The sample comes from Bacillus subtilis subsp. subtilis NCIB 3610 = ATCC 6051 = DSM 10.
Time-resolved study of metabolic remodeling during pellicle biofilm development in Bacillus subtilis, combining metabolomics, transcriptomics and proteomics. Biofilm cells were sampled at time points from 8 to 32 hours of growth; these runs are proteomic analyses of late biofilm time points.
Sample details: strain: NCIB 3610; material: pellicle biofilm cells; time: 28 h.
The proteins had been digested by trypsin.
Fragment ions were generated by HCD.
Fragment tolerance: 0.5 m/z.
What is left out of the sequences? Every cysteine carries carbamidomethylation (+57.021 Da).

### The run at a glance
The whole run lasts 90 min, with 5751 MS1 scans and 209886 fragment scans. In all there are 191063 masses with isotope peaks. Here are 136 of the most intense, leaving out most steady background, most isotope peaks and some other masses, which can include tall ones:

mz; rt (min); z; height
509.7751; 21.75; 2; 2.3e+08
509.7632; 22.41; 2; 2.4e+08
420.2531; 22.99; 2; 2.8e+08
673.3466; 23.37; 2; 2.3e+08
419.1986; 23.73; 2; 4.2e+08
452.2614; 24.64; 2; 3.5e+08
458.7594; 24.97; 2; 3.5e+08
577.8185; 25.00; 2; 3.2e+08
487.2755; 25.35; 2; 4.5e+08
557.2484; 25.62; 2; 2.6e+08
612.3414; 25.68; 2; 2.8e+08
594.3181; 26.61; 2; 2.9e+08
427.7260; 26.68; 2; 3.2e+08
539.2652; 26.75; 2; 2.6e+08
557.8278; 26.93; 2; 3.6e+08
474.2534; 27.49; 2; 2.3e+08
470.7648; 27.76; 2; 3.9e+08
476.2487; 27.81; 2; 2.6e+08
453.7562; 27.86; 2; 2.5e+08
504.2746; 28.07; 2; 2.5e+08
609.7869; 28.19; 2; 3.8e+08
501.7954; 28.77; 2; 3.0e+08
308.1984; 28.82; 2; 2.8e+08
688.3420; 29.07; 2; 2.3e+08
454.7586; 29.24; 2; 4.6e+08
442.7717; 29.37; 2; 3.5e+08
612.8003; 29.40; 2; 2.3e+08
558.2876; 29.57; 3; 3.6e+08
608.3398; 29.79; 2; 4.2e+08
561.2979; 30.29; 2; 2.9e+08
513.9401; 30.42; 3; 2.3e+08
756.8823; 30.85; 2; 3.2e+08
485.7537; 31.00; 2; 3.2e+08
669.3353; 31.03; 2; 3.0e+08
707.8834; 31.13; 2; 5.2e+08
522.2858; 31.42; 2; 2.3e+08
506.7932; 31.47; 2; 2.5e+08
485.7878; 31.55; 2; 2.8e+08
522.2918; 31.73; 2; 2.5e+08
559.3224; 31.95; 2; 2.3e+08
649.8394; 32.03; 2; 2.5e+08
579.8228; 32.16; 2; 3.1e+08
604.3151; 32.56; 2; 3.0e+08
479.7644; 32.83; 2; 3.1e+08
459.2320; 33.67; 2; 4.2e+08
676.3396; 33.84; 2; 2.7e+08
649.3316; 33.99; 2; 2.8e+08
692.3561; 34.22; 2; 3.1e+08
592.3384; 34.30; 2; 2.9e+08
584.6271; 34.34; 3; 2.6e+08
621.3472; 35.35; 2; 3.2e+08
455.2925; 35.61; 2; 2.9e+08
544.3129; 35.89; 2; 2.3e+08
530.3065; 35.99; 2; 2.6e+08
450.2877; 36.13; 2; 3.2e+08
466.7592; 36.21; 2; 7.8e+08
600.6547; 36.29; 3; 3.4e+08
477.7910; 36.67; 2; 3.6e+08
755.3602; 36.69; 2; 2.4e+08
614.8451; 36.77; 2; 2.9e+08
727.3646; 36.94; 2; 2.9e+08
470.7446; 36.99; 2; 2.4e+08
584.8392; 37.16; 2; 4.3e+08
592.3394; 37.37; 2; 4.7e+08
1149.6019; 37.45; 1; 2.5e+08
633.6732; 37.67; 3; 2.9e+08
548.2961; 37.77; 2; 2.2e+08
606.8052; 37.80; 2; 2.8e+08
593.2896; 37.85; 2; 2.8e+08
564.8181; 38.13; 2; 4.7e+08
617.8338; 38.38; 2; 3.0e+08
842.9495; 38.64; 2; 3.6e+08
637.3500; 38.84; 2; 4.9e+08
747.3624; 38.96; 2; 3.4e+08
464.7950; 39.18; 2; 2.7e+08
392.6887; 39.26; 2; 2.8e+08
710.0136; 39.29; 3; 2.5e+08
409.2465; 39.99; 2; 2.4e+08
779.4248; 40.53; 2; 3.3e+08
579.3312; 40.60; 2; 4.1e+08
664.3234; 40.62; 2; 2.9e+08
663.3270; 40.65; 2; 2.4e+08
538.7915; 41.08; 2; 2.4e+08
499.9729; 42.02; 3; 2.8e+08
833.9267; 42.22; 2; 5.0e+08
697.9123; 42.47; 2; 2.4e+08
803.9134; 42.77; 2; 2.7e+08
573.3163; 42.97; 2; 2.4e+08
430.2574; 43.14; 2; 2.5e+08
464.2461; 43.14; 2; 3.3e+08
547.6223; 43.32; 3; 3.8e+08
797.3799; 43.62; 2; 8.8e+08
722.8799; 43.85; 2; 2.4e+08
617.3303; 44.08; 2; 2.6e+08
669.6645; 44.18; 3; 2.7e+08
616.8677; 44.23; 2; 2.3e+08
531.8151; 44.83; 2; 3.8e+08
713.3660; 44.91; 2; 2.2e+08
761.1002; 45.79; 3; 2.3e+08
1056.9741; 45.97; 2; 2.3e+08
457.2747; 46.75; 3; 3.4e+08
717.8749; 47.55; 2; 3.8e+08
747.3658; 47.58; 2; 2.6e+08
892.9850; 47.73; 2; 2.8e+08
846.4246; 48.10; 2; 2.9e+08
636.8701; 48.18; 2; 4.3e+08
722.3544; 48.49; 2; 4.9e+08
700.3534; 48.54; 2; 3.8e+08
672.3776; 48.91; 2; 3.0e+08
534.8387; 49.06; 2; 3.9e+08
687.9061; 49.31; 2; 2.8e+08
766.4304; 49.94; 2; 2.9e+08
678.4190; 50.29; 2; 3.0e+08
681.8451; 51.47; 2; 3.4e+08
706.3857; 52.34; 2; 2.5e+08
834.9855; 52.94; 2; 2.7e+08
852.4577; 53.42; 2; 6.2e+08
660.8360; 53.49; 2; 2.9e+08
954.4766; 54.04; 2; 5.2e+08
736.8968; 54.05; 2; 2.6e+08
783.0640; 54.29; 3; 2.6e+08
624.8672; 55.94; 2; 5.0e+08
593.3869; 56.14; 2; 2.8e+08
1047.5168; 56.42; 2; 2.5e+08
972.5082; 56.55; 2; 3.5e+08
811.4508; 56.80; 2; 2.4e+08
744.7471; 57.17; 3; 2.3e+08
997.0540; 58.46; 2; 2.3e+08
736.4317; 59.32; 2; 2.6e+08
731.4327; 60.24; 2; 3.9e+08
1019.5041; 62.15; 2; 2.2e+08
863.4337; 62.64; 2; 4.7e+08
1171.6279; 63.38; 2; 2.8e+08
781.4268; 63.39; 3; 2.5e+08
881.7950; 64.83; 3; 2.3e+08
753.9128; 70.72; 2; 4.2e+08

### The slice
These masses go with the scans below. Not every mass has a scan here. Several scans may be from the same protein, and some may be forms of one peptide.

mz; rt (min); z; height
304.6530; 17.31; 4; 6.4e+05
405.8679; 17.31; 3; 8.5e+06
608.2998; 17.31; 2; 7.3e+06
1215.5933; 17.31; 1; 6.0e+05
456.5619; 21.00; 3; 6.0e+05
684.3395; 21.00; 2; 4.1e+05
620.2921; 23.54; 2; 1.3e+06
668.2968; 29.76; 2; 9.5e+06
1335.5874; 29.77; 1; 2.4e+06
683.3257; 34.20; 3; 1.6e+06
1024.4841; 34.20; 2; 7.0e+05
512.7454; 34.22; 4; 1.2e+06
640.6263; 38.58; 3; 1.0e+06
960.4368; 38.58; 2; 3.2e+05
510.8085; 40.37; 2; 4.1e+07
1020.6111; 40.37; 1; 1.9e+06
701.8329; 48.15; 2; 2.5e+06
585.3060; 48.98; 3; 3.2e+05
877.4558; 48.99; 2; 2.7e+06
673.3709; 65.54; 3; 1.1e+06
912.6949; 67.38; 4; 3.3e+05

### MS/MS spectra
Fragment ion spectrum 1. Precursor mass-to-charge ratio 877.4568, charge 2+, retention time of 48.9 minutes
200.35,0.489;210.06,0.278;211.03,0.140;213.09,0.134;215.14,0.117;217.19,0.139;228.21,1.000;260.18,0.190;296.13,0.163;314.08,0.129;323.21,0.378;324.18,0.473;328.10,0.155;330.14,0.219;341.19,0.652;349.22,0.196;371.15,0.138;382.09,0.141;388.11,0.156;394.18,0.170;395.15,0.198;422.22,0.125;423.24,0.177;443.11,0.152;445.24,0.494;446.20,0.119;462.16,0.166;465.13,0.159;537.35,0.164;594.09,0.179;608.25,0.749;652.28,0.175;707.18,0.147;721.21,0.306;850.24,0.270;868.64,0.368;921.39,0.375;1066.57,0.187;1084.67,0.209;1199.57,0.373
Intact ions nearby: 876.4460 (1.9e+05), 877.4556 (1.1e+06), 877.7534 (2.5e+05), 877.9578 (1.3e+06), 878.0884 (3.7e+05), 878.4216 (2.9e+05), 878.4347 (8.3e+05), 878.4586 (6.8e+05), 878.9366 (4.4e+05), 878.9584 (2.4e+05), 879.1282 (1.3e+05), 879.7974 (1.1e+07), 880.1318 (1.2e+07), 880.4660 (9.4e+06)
Proposed sequence: QVLVDDYAEIYGQLK, probability 99%
Fragment matches: 200.35: a2, 210.06: b2-H2O, 228.21: b2, 260.18: y2, 323.21: b3-H2O, 324.18: b3-NH3, 341.19: b3, 371.15: y3-NH3, 388.11: y3, 422.22: b4-H2O, 423.24: b4-NH3, 445.24: y4, 446.20: y4 isotope, 537.35: b5-H2O, 608.25: y5, 652.28: b6-H2O, 707.18: y12++, 721.21: y6, 850.24: y7, 868.64: parent-H2O++, 921.39: y8, 1066.57: y9-H2O, 1084.67: y9, 1199.57: y10

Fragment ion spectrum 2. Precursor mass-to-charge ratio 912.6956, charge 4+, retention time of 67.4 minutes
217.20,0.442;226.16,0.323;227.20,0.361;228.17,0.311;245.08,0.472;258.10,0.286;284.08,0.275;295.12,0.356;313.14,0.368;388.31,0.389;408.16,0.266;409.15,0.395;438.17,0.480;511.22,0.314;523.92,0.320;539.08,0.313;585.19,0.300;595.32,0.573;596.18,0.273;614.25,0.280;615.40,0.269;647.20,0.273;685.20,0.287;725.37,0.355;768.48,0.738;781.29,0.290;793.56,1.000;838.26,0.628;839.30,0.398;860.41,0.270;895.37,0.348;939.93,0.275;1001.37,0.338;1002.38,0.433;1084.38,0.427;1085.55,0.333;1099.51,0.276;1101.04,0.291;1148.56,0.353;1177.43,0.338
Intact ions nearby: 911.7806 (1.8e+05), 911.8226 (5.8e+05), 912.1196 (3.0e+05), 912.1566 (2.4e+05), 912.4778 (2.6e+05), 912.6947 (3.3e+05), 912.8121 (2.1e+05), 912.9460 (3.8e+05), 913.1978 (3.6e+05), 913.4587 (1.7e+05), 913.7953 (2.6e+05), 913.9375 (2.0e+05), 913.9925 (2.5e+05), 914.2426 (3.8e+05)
Proposed sequence: LIDGLNVVDCPVPQSLLNDPPNEFYGWADSFR, probability 90%
Fragment matches: 227.20: b2, 409.15: y3, 595.32: y5, 596.18: y5 isotope, 725.37: b7, 781.29: y6, 793.56: y13++, 838.26: y7, 839.30: y7 isotope, 1001.37: y8, 1099.51: b10, 1148.56: y9, 1177.43: y20++ or b22-H2O++

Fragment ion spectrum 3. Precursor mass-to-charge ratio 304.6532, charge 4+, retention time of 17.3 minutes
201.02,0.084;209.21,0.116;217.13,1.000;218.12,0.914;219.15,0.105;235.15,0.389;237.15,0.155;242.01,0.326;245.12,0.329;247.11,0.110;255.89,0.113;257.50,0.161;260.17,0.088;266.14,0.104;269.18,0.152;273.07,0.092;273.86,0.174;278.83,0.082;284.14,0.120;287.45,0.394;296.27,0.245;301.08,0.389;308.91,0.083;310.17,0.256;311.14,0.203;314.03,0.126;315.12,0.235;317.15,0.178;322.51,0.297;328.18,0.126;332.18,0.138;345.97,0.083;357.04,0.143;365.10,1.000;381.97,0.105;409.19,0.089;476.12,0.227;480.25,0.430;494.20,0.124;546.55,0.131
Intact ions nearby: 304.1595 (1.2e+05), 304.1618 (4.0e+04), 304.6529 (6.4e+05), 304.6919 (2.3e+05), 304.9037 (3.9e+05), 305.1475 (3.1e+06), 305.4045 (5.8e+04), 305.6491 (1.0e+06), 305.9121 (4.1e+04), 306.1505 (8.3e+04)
Proposed sequence: YHTGNPHVYK, probability 98%
Fragment matches: 287.45: b5++, 301.08: b2, 310.17: y2, 322.51: y5++, 409.19: y3

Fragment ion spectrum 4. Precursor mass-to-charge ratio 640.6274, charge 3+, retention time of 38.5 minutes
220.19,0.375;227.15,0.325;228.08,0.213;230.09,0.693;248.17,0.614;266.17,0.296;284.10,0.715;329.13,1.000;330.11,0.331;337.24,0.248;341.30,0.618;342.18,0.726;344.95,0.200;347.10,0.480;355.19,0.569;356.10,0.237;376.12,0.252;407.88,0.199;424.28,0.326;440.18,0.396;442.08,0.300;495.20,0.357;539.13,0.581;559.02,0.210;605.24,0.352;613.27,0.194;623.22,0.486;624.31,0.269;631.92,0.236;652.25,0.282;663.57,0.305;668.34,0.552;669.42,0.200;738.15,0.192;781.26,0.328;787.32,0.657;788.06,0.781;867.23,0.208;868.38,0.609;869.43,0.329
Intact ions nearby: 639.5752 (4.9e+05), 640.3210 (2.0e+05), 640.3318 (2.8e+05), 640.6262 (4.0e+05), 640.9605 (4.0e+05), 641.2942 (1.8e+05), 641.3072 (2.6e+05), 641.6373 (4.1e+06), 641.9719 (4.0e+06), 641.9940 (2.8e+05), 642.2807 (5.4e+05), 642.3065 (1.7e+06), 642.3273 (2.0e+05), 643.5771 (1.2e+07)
Proposed sequence: CSVPEDCGFSIEVVGHK, probability 99%
Fragment matches: 266.17: y2-H2O, 284.10: y2, 341.30: y3, 347.10: b3, 440.18: y4, 539.13: y5, 668.34: y6, 669.42: y6 isotope, 781.26: y7 or b14-H2O++, 787.32: y14++, 868.38: y8, 869.43: y8 isotope

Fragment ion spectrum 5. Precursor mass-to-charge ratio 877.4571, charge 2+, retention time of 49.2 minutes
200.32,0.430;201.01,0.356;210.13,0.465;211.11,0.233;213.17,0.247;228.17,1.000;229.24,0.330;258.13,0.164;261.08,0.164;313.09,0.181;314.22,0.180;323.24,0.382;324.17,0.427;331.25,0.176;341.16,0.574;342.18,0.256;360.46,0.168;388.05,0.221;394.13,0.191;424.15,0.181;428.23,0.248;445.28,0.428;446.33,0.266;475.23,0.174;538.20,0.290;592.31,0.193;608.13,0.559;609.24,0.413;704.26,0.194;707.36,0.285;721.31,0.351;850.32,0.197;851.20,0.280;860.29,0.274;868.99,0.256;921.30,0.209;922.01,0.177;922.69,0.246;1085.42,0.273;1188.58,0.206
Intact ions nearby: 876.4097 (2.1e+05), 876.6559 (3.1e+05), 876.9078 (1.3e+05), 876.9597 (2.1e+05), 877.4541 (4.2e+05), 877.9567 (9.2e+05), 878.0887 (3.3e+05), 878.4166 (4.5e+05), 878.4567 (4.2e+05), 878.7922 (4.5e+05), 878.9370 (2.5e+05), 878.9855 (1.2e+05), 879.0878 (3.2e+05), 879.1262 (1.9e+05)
The same precursor as scan 1 and at about the same time. Recurring here: that scan's b3, y3, y4, y5, y6, y7, y8 and y12++.
Proposed sequence: QVLVDDYAEIYGQLK, probability 99%
Fragment matches: 210.13: b2-H2O, 228.17: b2, 313.09: a3, 323.24: b3-H2O, 324.17: b3-NH3, 341.16: b3, 388.05: y3, 428.23: y4-NH3, 445.28: y4, 538.20: b5-NH3, 608.13: y5, 704.26: y6-NH3, 707.36: y12++, 721.31: y6, 850.32: y7, 921.30: y8

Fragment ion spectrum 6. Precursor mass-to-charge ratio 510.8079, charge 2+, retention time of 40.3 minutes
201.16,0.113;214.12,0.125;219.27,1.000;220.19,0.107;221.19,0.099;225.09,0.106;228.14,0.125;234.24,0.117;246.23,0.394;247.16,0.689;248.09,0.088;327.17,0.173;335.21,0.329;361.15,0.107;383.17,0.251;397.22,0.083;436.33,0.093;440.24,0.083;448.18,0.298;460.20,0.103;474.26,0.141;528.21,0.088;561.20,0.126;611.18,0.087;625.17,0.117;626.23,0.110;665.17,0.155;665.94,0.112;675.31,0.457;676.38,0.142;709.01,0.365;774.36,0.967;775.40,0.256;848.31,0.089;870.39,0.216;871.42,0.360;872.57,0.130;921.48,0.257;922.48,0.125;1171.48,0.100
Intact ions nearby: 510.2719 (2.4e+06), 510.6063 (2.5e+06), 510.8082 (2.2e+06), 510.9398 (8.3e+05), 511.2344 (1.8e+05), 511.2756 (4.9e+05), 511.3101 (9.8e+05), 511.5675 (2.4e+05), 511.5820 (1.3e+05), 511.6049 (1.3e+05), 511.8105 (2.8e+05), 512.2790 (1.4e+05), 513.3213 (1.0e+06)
Proposed sequence: VFVNIITSK, probability 99%
Fragment matches: 219.27: a2, 234.24: y2, 247.16: b2, 335.21: y3, 448.18: y4, 460.20: b4, 561.20: y5, 675.31: y6, 676.38: y6 isotope, 774.36: y7, 775.40: y7 isotope, 921.48: y8, 922.48: y8 isotope

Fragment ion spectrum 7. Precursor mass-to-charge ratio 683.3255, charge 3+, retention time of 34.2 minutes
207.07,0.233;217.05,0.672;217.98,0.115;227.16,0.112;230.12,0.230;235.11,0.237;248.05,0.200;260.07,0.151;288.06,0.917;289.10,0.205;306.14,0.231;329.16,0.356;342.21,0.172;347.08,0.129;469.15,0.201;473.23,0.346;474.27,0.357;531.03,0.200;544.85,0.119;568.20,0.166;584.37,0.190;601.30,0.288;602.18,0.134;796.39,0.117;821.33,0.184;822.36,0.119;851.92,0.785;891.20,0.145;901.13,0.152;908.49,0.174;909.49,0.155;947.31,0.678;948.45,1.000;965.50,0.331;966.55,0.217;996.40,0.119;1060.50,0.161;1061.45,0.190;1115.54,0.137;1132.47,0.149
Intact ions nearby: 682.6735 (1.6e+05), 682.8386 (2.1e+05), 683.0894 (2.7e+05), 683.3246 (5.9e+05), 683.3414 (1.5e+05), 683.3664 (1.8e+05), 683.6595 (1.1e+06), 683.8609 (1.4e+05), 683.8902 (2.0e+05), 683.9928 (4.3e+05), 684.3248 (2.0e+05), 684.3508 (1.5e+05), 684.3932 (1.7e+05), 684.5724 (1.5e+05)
Compared with scan 4, the neutral mass is about 128.09 Da heavier. Shared peaks include scan 4's b3. Shifted by that mass: scan 4's y3 to 469.15 (y4 here), y4 to 568.20 (y5 here), y6 to 796.39 (y7 here), y8 to 996.40 (y9 here).
Proposed sequence: CSVPEDCGFSIEVVGHKK, probability 99%
Fragment matches: 235.11: y4++, 248.05: b2, 329.16: b3-H2O, 347.08: b3, 469.15: y4, 568.20: y5, 601.30: y11++ or y16+++, 796.39: y7, 901.13: y16++, 996.40: y9

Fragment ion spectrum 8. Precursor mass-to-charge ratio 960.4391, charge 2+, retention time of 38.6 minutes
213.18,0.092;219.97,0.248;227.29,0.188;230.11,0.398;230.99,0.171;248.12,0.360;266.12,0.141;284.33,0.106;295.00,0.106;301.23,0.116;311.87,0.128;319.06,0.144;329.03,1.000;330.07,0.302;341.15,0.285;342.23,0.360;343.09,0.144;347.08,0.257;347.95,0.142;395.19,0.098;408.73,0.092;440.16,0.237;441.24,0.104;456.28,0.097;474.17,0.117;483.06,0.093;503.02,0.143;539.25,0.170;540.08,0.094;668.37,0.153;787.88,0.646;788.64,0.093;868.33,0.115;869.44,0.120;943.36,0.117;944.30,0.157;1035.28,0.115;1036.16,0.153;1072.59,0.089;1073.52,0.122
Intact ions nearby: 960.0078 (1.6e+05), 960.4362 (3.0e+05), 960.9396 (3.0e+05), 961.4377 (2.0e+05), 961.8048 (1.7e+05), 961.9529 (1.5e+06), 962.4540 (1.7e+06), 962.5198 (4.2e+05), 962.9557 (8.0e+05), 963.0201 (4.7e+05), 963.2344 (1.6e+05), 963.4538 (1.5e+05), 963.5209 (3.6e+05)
Same neutral mass as scan 4, in a different charge state and at about the same time. Shared peaks include scan 4's b3, y3, y4, y5, y6 and y8.
Proposed sequence: CSVPEDCGFSIEVVGHK, probability 99%
Fragment matches: 219.97: a2, 230.11: b2-H2O, 248.12: b2, 266.12: y2-H2O, 319.06: a3, 329.03: b3-H2O, 341.15: y3, 347.08: b3, 440.16: y4, 539.25: y5, 668.37: y6, 868.33: y8, 1072.59: y10

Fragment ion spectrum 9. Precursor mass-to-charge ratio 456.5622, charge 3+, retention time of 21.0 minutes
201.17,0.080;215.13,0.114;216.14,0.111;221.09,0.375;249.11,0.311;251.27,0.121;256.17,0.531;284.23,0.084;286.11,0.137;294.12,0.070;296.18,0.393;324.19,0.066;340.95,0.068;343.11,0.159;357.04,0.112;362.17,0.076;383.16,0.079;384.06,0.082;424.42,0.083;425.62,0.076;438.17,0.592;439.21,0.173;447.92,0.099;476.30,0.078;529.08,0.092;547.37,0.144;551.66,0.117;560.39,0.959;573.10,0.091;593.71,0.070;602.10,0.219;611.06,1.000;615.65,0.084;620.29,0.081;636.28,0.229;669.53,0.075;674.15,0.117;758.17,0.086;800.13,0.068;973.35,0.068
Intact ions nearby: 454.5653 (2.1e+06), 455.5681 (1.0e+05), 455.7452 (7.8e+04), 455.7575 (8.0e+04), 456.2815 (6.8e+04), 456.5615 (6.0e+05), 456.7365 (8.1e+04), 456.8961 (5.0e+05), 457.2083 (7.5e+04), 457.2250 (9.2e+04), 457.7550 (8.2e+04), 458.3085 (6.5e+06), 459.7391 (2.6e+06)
Proposed sequence: FTWRDDANSKK, probability 99%
Fragment matches: 221.09: a2, 249.11: b2, 296.18: b4++, 362.17: y3, 438.17: b7-H2O++ or b7-NH3++, 476.30: y4, 547.37: y5 or b9++, 560.39: y9++, 611.06: y10++

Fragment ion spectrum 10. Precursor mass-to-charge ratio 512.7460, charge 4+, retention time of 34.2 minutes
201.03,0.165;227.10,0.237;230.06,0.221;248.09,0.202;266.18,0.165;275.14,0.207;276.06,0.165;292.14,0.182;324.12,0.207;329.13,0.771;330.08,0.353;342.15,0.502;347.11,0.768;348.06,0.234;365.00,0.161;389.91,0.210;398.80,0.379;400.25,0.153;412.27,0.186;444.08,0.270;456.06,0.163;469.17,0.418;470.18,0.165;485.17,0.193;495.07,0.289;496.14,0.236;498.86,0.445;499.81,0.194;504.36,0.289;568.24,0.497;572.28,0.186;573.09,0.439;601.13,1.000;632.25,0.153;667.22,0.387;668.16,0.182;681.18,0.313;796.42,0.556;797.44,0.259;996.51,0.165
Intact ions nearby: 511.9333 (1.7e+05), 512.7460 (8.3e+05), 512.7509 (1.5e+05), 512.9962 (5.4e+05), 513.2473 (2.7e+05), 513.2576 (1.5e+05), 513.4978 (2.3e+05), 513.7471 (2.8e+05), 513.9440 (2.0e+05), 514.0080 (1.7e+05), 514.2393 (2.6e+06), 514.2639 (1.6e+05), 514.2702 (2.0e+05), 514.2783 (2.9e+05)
Same neutral mass as scan 7, at another charge and at about the same time. The peaks in common include that scan's b2, b3, y4, y5, y7 and y9.
Proposed sequence: CSVPEDCGFSIEVVGHKK, probability 99%
Fragment matches: 248.09: b2, 275.14: y2, 347.11: b3, 398.80: y7++, 412.27: y3, 444.08: b4, 469.17: y4, 470.18: y4 isotope, 498.86: y9++, 568.24: y5, 572.28: y10++, 573.09: b5, 601.13: y11++ or y16+++, 667.22: y6, 668.16: y6 isotope, 681.18: y12++, 796.42: y7, 797.44: y7 isotope, 996.51: y9

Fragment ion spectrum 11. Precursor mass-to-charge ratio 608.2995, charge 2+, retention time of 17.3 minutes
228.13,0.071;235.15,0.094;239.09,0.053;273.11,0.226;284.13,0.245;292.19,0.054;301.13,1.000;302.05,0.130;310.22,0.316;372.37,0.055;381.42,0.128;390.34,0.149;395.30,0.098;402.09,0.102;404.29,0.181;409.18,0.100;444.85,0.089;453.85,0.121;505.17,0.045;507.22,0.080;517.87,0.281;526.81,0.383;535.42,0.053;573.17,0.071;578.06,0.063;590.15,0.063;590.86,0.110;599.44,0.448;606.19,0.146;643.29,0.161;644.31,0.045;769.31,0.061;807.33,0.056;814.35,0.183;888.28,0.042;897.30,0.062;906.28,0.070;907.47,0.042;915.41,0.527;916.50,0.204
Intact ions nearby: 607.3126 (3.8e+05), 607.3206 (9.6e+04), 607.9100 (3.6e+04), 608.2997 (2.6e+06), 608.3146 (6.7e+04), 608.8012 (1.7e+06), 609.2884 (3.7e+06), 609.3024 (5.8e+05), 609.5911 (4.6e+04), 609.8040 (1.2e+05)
The same neutral mass as scan 3, at another charge and at about the same time. Shared peaks include scan 3's b2, y2 and y3.
Proposed sequence: YHTGNPHVYK, probability 99%
Fragment matches: 273.11: a2, 292.19: y2-H2O, 301.13: b2, 310.22: y2, 402.09: b3, 404.29: b7++, 409.18: y3, 453.85: b8++, 517.87: y9-H2O++, 526.81: y9++, 573.17: b5, 599.44: parent-H2O++, 643.29: y5, 644.31: y5 isotope, 807.33: b7, 814.35: y7, 888.28: b8-H2O, 906.28: b8, 907.47: b8 isotope, 915.41: y8, 916.50: y8 isotope

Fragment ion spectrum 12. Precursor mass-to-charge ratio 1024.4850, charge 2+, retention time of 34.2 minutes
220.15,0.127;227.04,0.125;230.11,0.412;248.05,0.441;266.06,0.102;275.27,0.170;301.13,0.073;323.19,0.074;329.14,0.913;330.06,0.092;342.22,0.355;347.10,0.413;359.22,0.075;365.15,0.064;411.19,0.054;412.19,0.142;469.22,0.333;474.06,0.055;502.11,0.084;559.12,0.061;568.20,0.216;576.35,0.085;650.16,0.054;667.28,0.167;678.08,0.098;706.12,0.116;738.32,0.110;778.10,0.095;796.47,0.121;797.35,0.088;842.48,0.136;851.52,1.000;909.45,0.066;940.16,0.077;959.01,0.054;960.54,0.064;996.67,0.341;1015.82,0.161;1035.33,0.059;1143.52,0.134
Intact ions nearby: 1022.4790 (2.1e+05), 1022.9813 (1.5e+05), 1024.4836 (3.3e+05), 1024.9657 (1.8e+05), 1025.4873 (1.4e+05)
The same neutral mass as scan 10, at another charge and at about the same time. Recurring here: scan 10's b3, y2, y3, y4, y5, y6, y7 and y9.
Proposed sequence: CSVPEDCGFSIEVVGHKK, probability 99%
Fragment matches: 220.15: a2, 230.11: b2-H2O, 248.05: b2, 275.27: y2, 329.14: b3-H2O, 347.10: b3, 412.19: y3, 469.22: y4, 568.20: y5, 650.16: y6-NH3, 667.28: y6, 738.32: y13++, 796.47: y7, 842.48: y15-H2O++, 851.52: y15++, 909.45: y8, 996.67: y9, 1035.33: b9-NH3, 1143.52: y10

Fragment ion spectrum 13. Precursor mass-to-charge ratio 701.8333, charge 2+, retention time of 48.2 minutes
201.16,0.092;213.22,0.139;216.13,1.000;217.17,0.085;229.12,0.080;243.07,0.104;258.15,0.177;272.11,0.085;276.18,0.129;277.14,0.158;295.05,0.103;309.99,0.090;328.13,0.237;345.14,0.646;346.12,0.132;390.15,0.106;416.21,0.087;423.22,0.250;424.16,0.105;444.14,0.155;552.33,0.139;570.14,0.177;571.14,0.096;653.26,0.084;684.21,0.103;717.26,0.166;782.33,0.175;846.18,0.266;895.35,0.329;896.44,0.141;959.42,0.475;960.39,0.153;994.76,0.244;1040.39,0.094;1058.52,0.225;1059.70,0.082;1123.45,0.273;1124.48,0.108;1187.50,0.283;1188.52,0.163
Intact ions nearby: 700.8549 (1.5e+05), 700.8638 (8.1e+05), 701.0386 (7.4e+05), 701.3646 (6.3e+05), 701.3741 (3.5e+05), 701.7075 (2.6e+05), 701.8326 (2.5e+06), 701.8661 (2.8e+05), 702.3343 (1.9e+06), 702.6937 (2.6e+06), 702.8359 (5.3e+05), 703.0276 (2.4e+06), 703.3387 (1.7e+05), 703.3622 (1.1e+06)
Proposed sequence: SQEVLEM(ox)FFEK, probability 99%
Fragment matches: 216.13: b2, 258.15: y2-H2O, 276.18: y2, 328.13: b3-NH3, 345.14: b3, 416.21: a4, 423.22: y3, 444.14: b4, 552.33: y4-H2O, 570.14: y4, 717.26: y5, 959.42: y7, 960.39: y7 isotope, 1058.52: y8, 1059.70: y8 isotope, 1187.50: y9, 1188.52: y9 isotope

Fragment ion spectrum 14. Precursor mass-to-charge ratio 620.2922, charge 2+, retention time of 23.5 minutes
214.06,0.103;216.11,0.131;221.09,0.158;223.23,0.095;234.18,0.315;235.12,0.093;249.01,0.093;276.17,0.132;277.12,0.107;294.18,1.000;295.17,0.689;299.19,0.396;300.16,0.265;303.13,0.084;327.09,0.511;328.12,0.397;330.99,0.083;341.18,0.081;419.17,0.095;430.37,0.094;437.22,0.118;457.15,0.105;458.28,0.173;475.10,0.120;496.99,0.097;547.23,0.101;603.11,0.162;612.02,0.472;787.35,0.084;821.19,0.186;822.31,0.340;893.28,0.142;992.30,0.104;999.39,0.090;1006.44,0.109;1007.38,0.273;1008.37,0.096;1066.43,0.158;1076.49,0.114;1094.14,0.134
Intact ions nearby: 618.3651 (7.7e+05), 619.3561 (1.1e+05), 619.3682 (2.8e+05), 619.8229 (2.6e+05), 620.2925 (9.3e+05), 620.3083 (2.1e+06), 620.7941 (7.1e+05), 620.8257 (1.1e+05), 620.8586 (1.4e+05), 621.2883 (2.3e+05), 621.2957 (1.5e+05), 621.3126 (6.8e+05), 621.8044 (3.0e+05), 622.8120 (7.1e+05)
Proposed sequence: FTWRDDANSK, probability 90%
Fragment matches: 216.11: y2-H2O, 221.09: a2, 234.18: y2, 249.01: b2, 419.17: y4, 547.23: b9++ or y9++, 787.35: y7-H2O, 821.19: b6, 1006.44: b8, 1076.49: b9-NH3

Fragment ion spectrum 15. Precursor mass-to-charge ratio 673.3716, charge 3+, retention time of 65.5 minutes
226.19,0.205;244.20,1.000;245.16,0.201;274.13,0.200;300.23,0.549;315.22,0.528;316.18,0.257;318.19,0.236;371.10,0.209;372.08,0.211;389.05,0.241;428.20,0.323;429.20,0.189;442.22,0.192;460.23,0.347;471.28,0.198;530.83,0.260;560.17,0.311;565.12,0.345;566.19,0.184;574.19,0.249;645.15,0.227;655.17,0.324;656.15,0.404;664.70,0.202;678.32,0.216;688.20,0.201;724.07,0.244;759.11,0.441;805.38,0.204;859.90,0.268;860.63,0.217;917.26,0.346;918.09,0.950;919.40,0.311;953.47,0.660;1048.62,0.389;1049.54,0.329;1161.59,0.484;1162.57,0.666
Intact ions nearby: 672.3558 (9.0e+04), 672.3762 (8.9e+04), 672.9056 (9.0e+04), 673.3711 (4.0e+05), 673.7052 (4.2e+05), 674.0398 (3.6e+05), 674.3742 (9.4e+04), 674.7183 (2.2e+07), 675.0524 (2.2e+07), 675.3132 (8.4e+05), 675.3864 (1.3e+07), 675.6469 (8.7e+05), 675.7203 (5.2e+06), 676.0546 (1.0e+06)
Proposed sequence: LADSDAANVIEQLLHIAPK, probability 99%
Fragment matches: 226.19: y2-H2O, 244.20: y2, 300.23: b3, 315.22: y3, 428.20: y4, 460.23: y8++, 565.12: y5, 678.32: y6, 688.20: y12++, 759.11: y14++, 859.90: y16++, 917.26: y17++, 919.40: y8, 953.47: y18++, 1048.62: y9, 1049.54: y9 isotope, 1161.59: y10

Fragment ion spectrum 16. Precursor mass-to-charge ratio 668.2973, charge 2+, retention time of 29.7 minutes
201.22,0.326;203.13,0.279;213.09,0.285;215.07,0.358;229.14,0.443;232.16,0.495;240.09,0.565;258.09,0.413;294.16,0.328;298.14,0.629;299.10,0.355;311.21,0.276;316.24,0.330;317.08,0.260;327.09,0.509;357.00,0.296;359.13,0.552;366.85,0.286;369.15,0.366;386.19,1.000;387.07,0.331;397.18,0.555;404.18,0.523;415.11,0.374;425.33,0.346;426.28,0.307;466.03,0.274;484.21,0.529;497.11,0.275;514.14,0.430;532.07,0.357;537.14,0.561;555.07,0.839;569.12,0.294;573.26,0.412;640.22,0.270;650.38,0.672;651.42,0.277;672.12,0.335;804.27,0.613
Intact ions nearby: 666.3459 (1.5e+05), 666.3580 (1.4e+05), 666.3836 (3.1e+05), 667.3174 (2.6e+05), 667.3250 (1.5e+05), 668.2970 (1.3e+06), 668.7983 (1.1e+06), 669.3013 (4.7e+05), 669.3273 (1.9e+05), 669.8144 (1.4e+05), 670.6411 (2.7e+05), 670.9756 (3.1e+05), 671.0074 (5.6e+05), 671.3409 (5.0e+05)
Proposed sequence: DSNSQPMSVSAVN, probability 90%
Fragment matches: 203.13: b2, 232.16: y2, 386.19: b4-H2O, 387.07: b4-H2O isotope, 404.18: b4, 514.14: b5-H2O, 532.07: b5, 804.27: y8

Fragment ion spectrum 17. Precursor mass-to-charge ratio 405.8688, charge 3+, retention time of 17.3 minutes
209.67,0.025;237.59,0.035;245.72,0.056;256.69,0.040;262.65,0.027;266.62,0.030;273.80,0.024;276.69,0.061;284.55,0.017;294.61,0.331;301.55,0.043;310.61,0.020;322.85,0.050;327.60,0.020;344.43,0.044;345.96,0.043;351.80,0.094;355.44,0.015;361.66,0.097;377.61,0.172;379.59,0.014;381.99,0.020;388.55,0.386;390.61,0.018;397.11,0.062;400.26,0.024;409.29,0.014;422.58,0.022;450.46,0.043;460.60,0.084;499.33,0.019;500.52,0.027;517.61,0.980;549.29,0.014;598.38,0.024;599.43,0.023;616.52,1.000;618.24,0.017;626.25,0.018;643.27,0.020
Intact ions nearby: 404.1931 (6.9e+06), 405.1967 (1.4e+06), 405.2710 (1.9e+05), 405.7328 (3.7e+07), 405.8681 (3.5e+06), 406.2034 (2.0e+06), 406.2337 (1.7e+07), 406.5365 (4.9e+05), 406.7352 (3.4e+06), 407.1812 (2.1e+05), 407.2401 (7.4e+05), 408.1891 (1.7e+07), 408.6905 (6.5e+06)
Proposed sequence: YHTGNPHVYK, probability 99%
Fragment matches: 351.80: y9+++, 643.27: y5

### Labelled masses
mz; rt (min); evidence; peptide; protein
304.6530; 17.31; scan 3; YHTGNPHVYK; ntdC
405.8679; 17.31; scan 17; YHTGNPHVYK; ntdC
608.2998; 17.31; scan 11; YHTGNPHVYK; ntdC
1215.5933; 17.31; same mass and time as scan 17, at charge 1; YHTGNPHVYK; ntdC
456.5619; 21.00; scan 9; FTWRDDANSKK; ntdC
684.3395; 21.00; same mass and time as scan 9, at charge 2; FTWRDDANSKK; ntdC
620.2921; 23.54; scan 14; FTWRDDANSK; ntdC
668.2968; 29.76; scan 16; DSNSQPMSVSAVN; ntdC
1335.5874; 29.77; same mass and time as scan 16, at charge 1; DSNSQPMSVSAVN; ntdC
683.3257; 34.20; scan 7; CSVPEDCGFSIEVVGHKK; ntdC
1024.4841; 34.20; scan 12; CSVPEDCGFSIEVVGHKK; ntdC
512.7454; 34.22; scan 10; CSVPEDCGFSIEVVGHKK; ntdC
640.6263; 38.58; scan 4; CSVPEDCGFSIEVVGHK; ntdC
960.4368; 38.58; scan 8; CSVPEDCGFSIEVVGHK; ntdC
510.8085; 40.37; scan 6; VFVNIITSK; ntdC
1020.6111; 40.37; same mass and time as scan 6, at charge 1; VFVNIITSK; ntdC
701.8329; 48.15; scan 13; SQEVLEM(ox)FFEK; ntdC
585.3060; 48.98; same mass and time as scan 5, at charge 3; QVLVDDYAEIYGQLK; ntdC
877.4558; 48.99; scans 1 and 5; QVLVDDYAEIYGQLK; ntdC
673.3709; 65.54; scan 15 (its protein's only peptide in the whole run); LADSDAANVIEQLLHIAPK; ydfF (rests on one peptide)
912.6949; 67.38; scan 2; LIDGLNVVDCPVPQSLLNDPPNEFYGWADSFR; ntdC

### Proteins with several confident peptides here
- Scans 1, 2, 3, 4, 5, 6, 7, 8, 9, 10, 11, 12, 13, 14, 16 and 17: 10 peptides of Glucose-6-phosphate 3-dehydrogenase (ntdC, O07564). These scans cover residues 159-169, 213-227, 230-256, 260-301 and 327-350 of its 350 residues.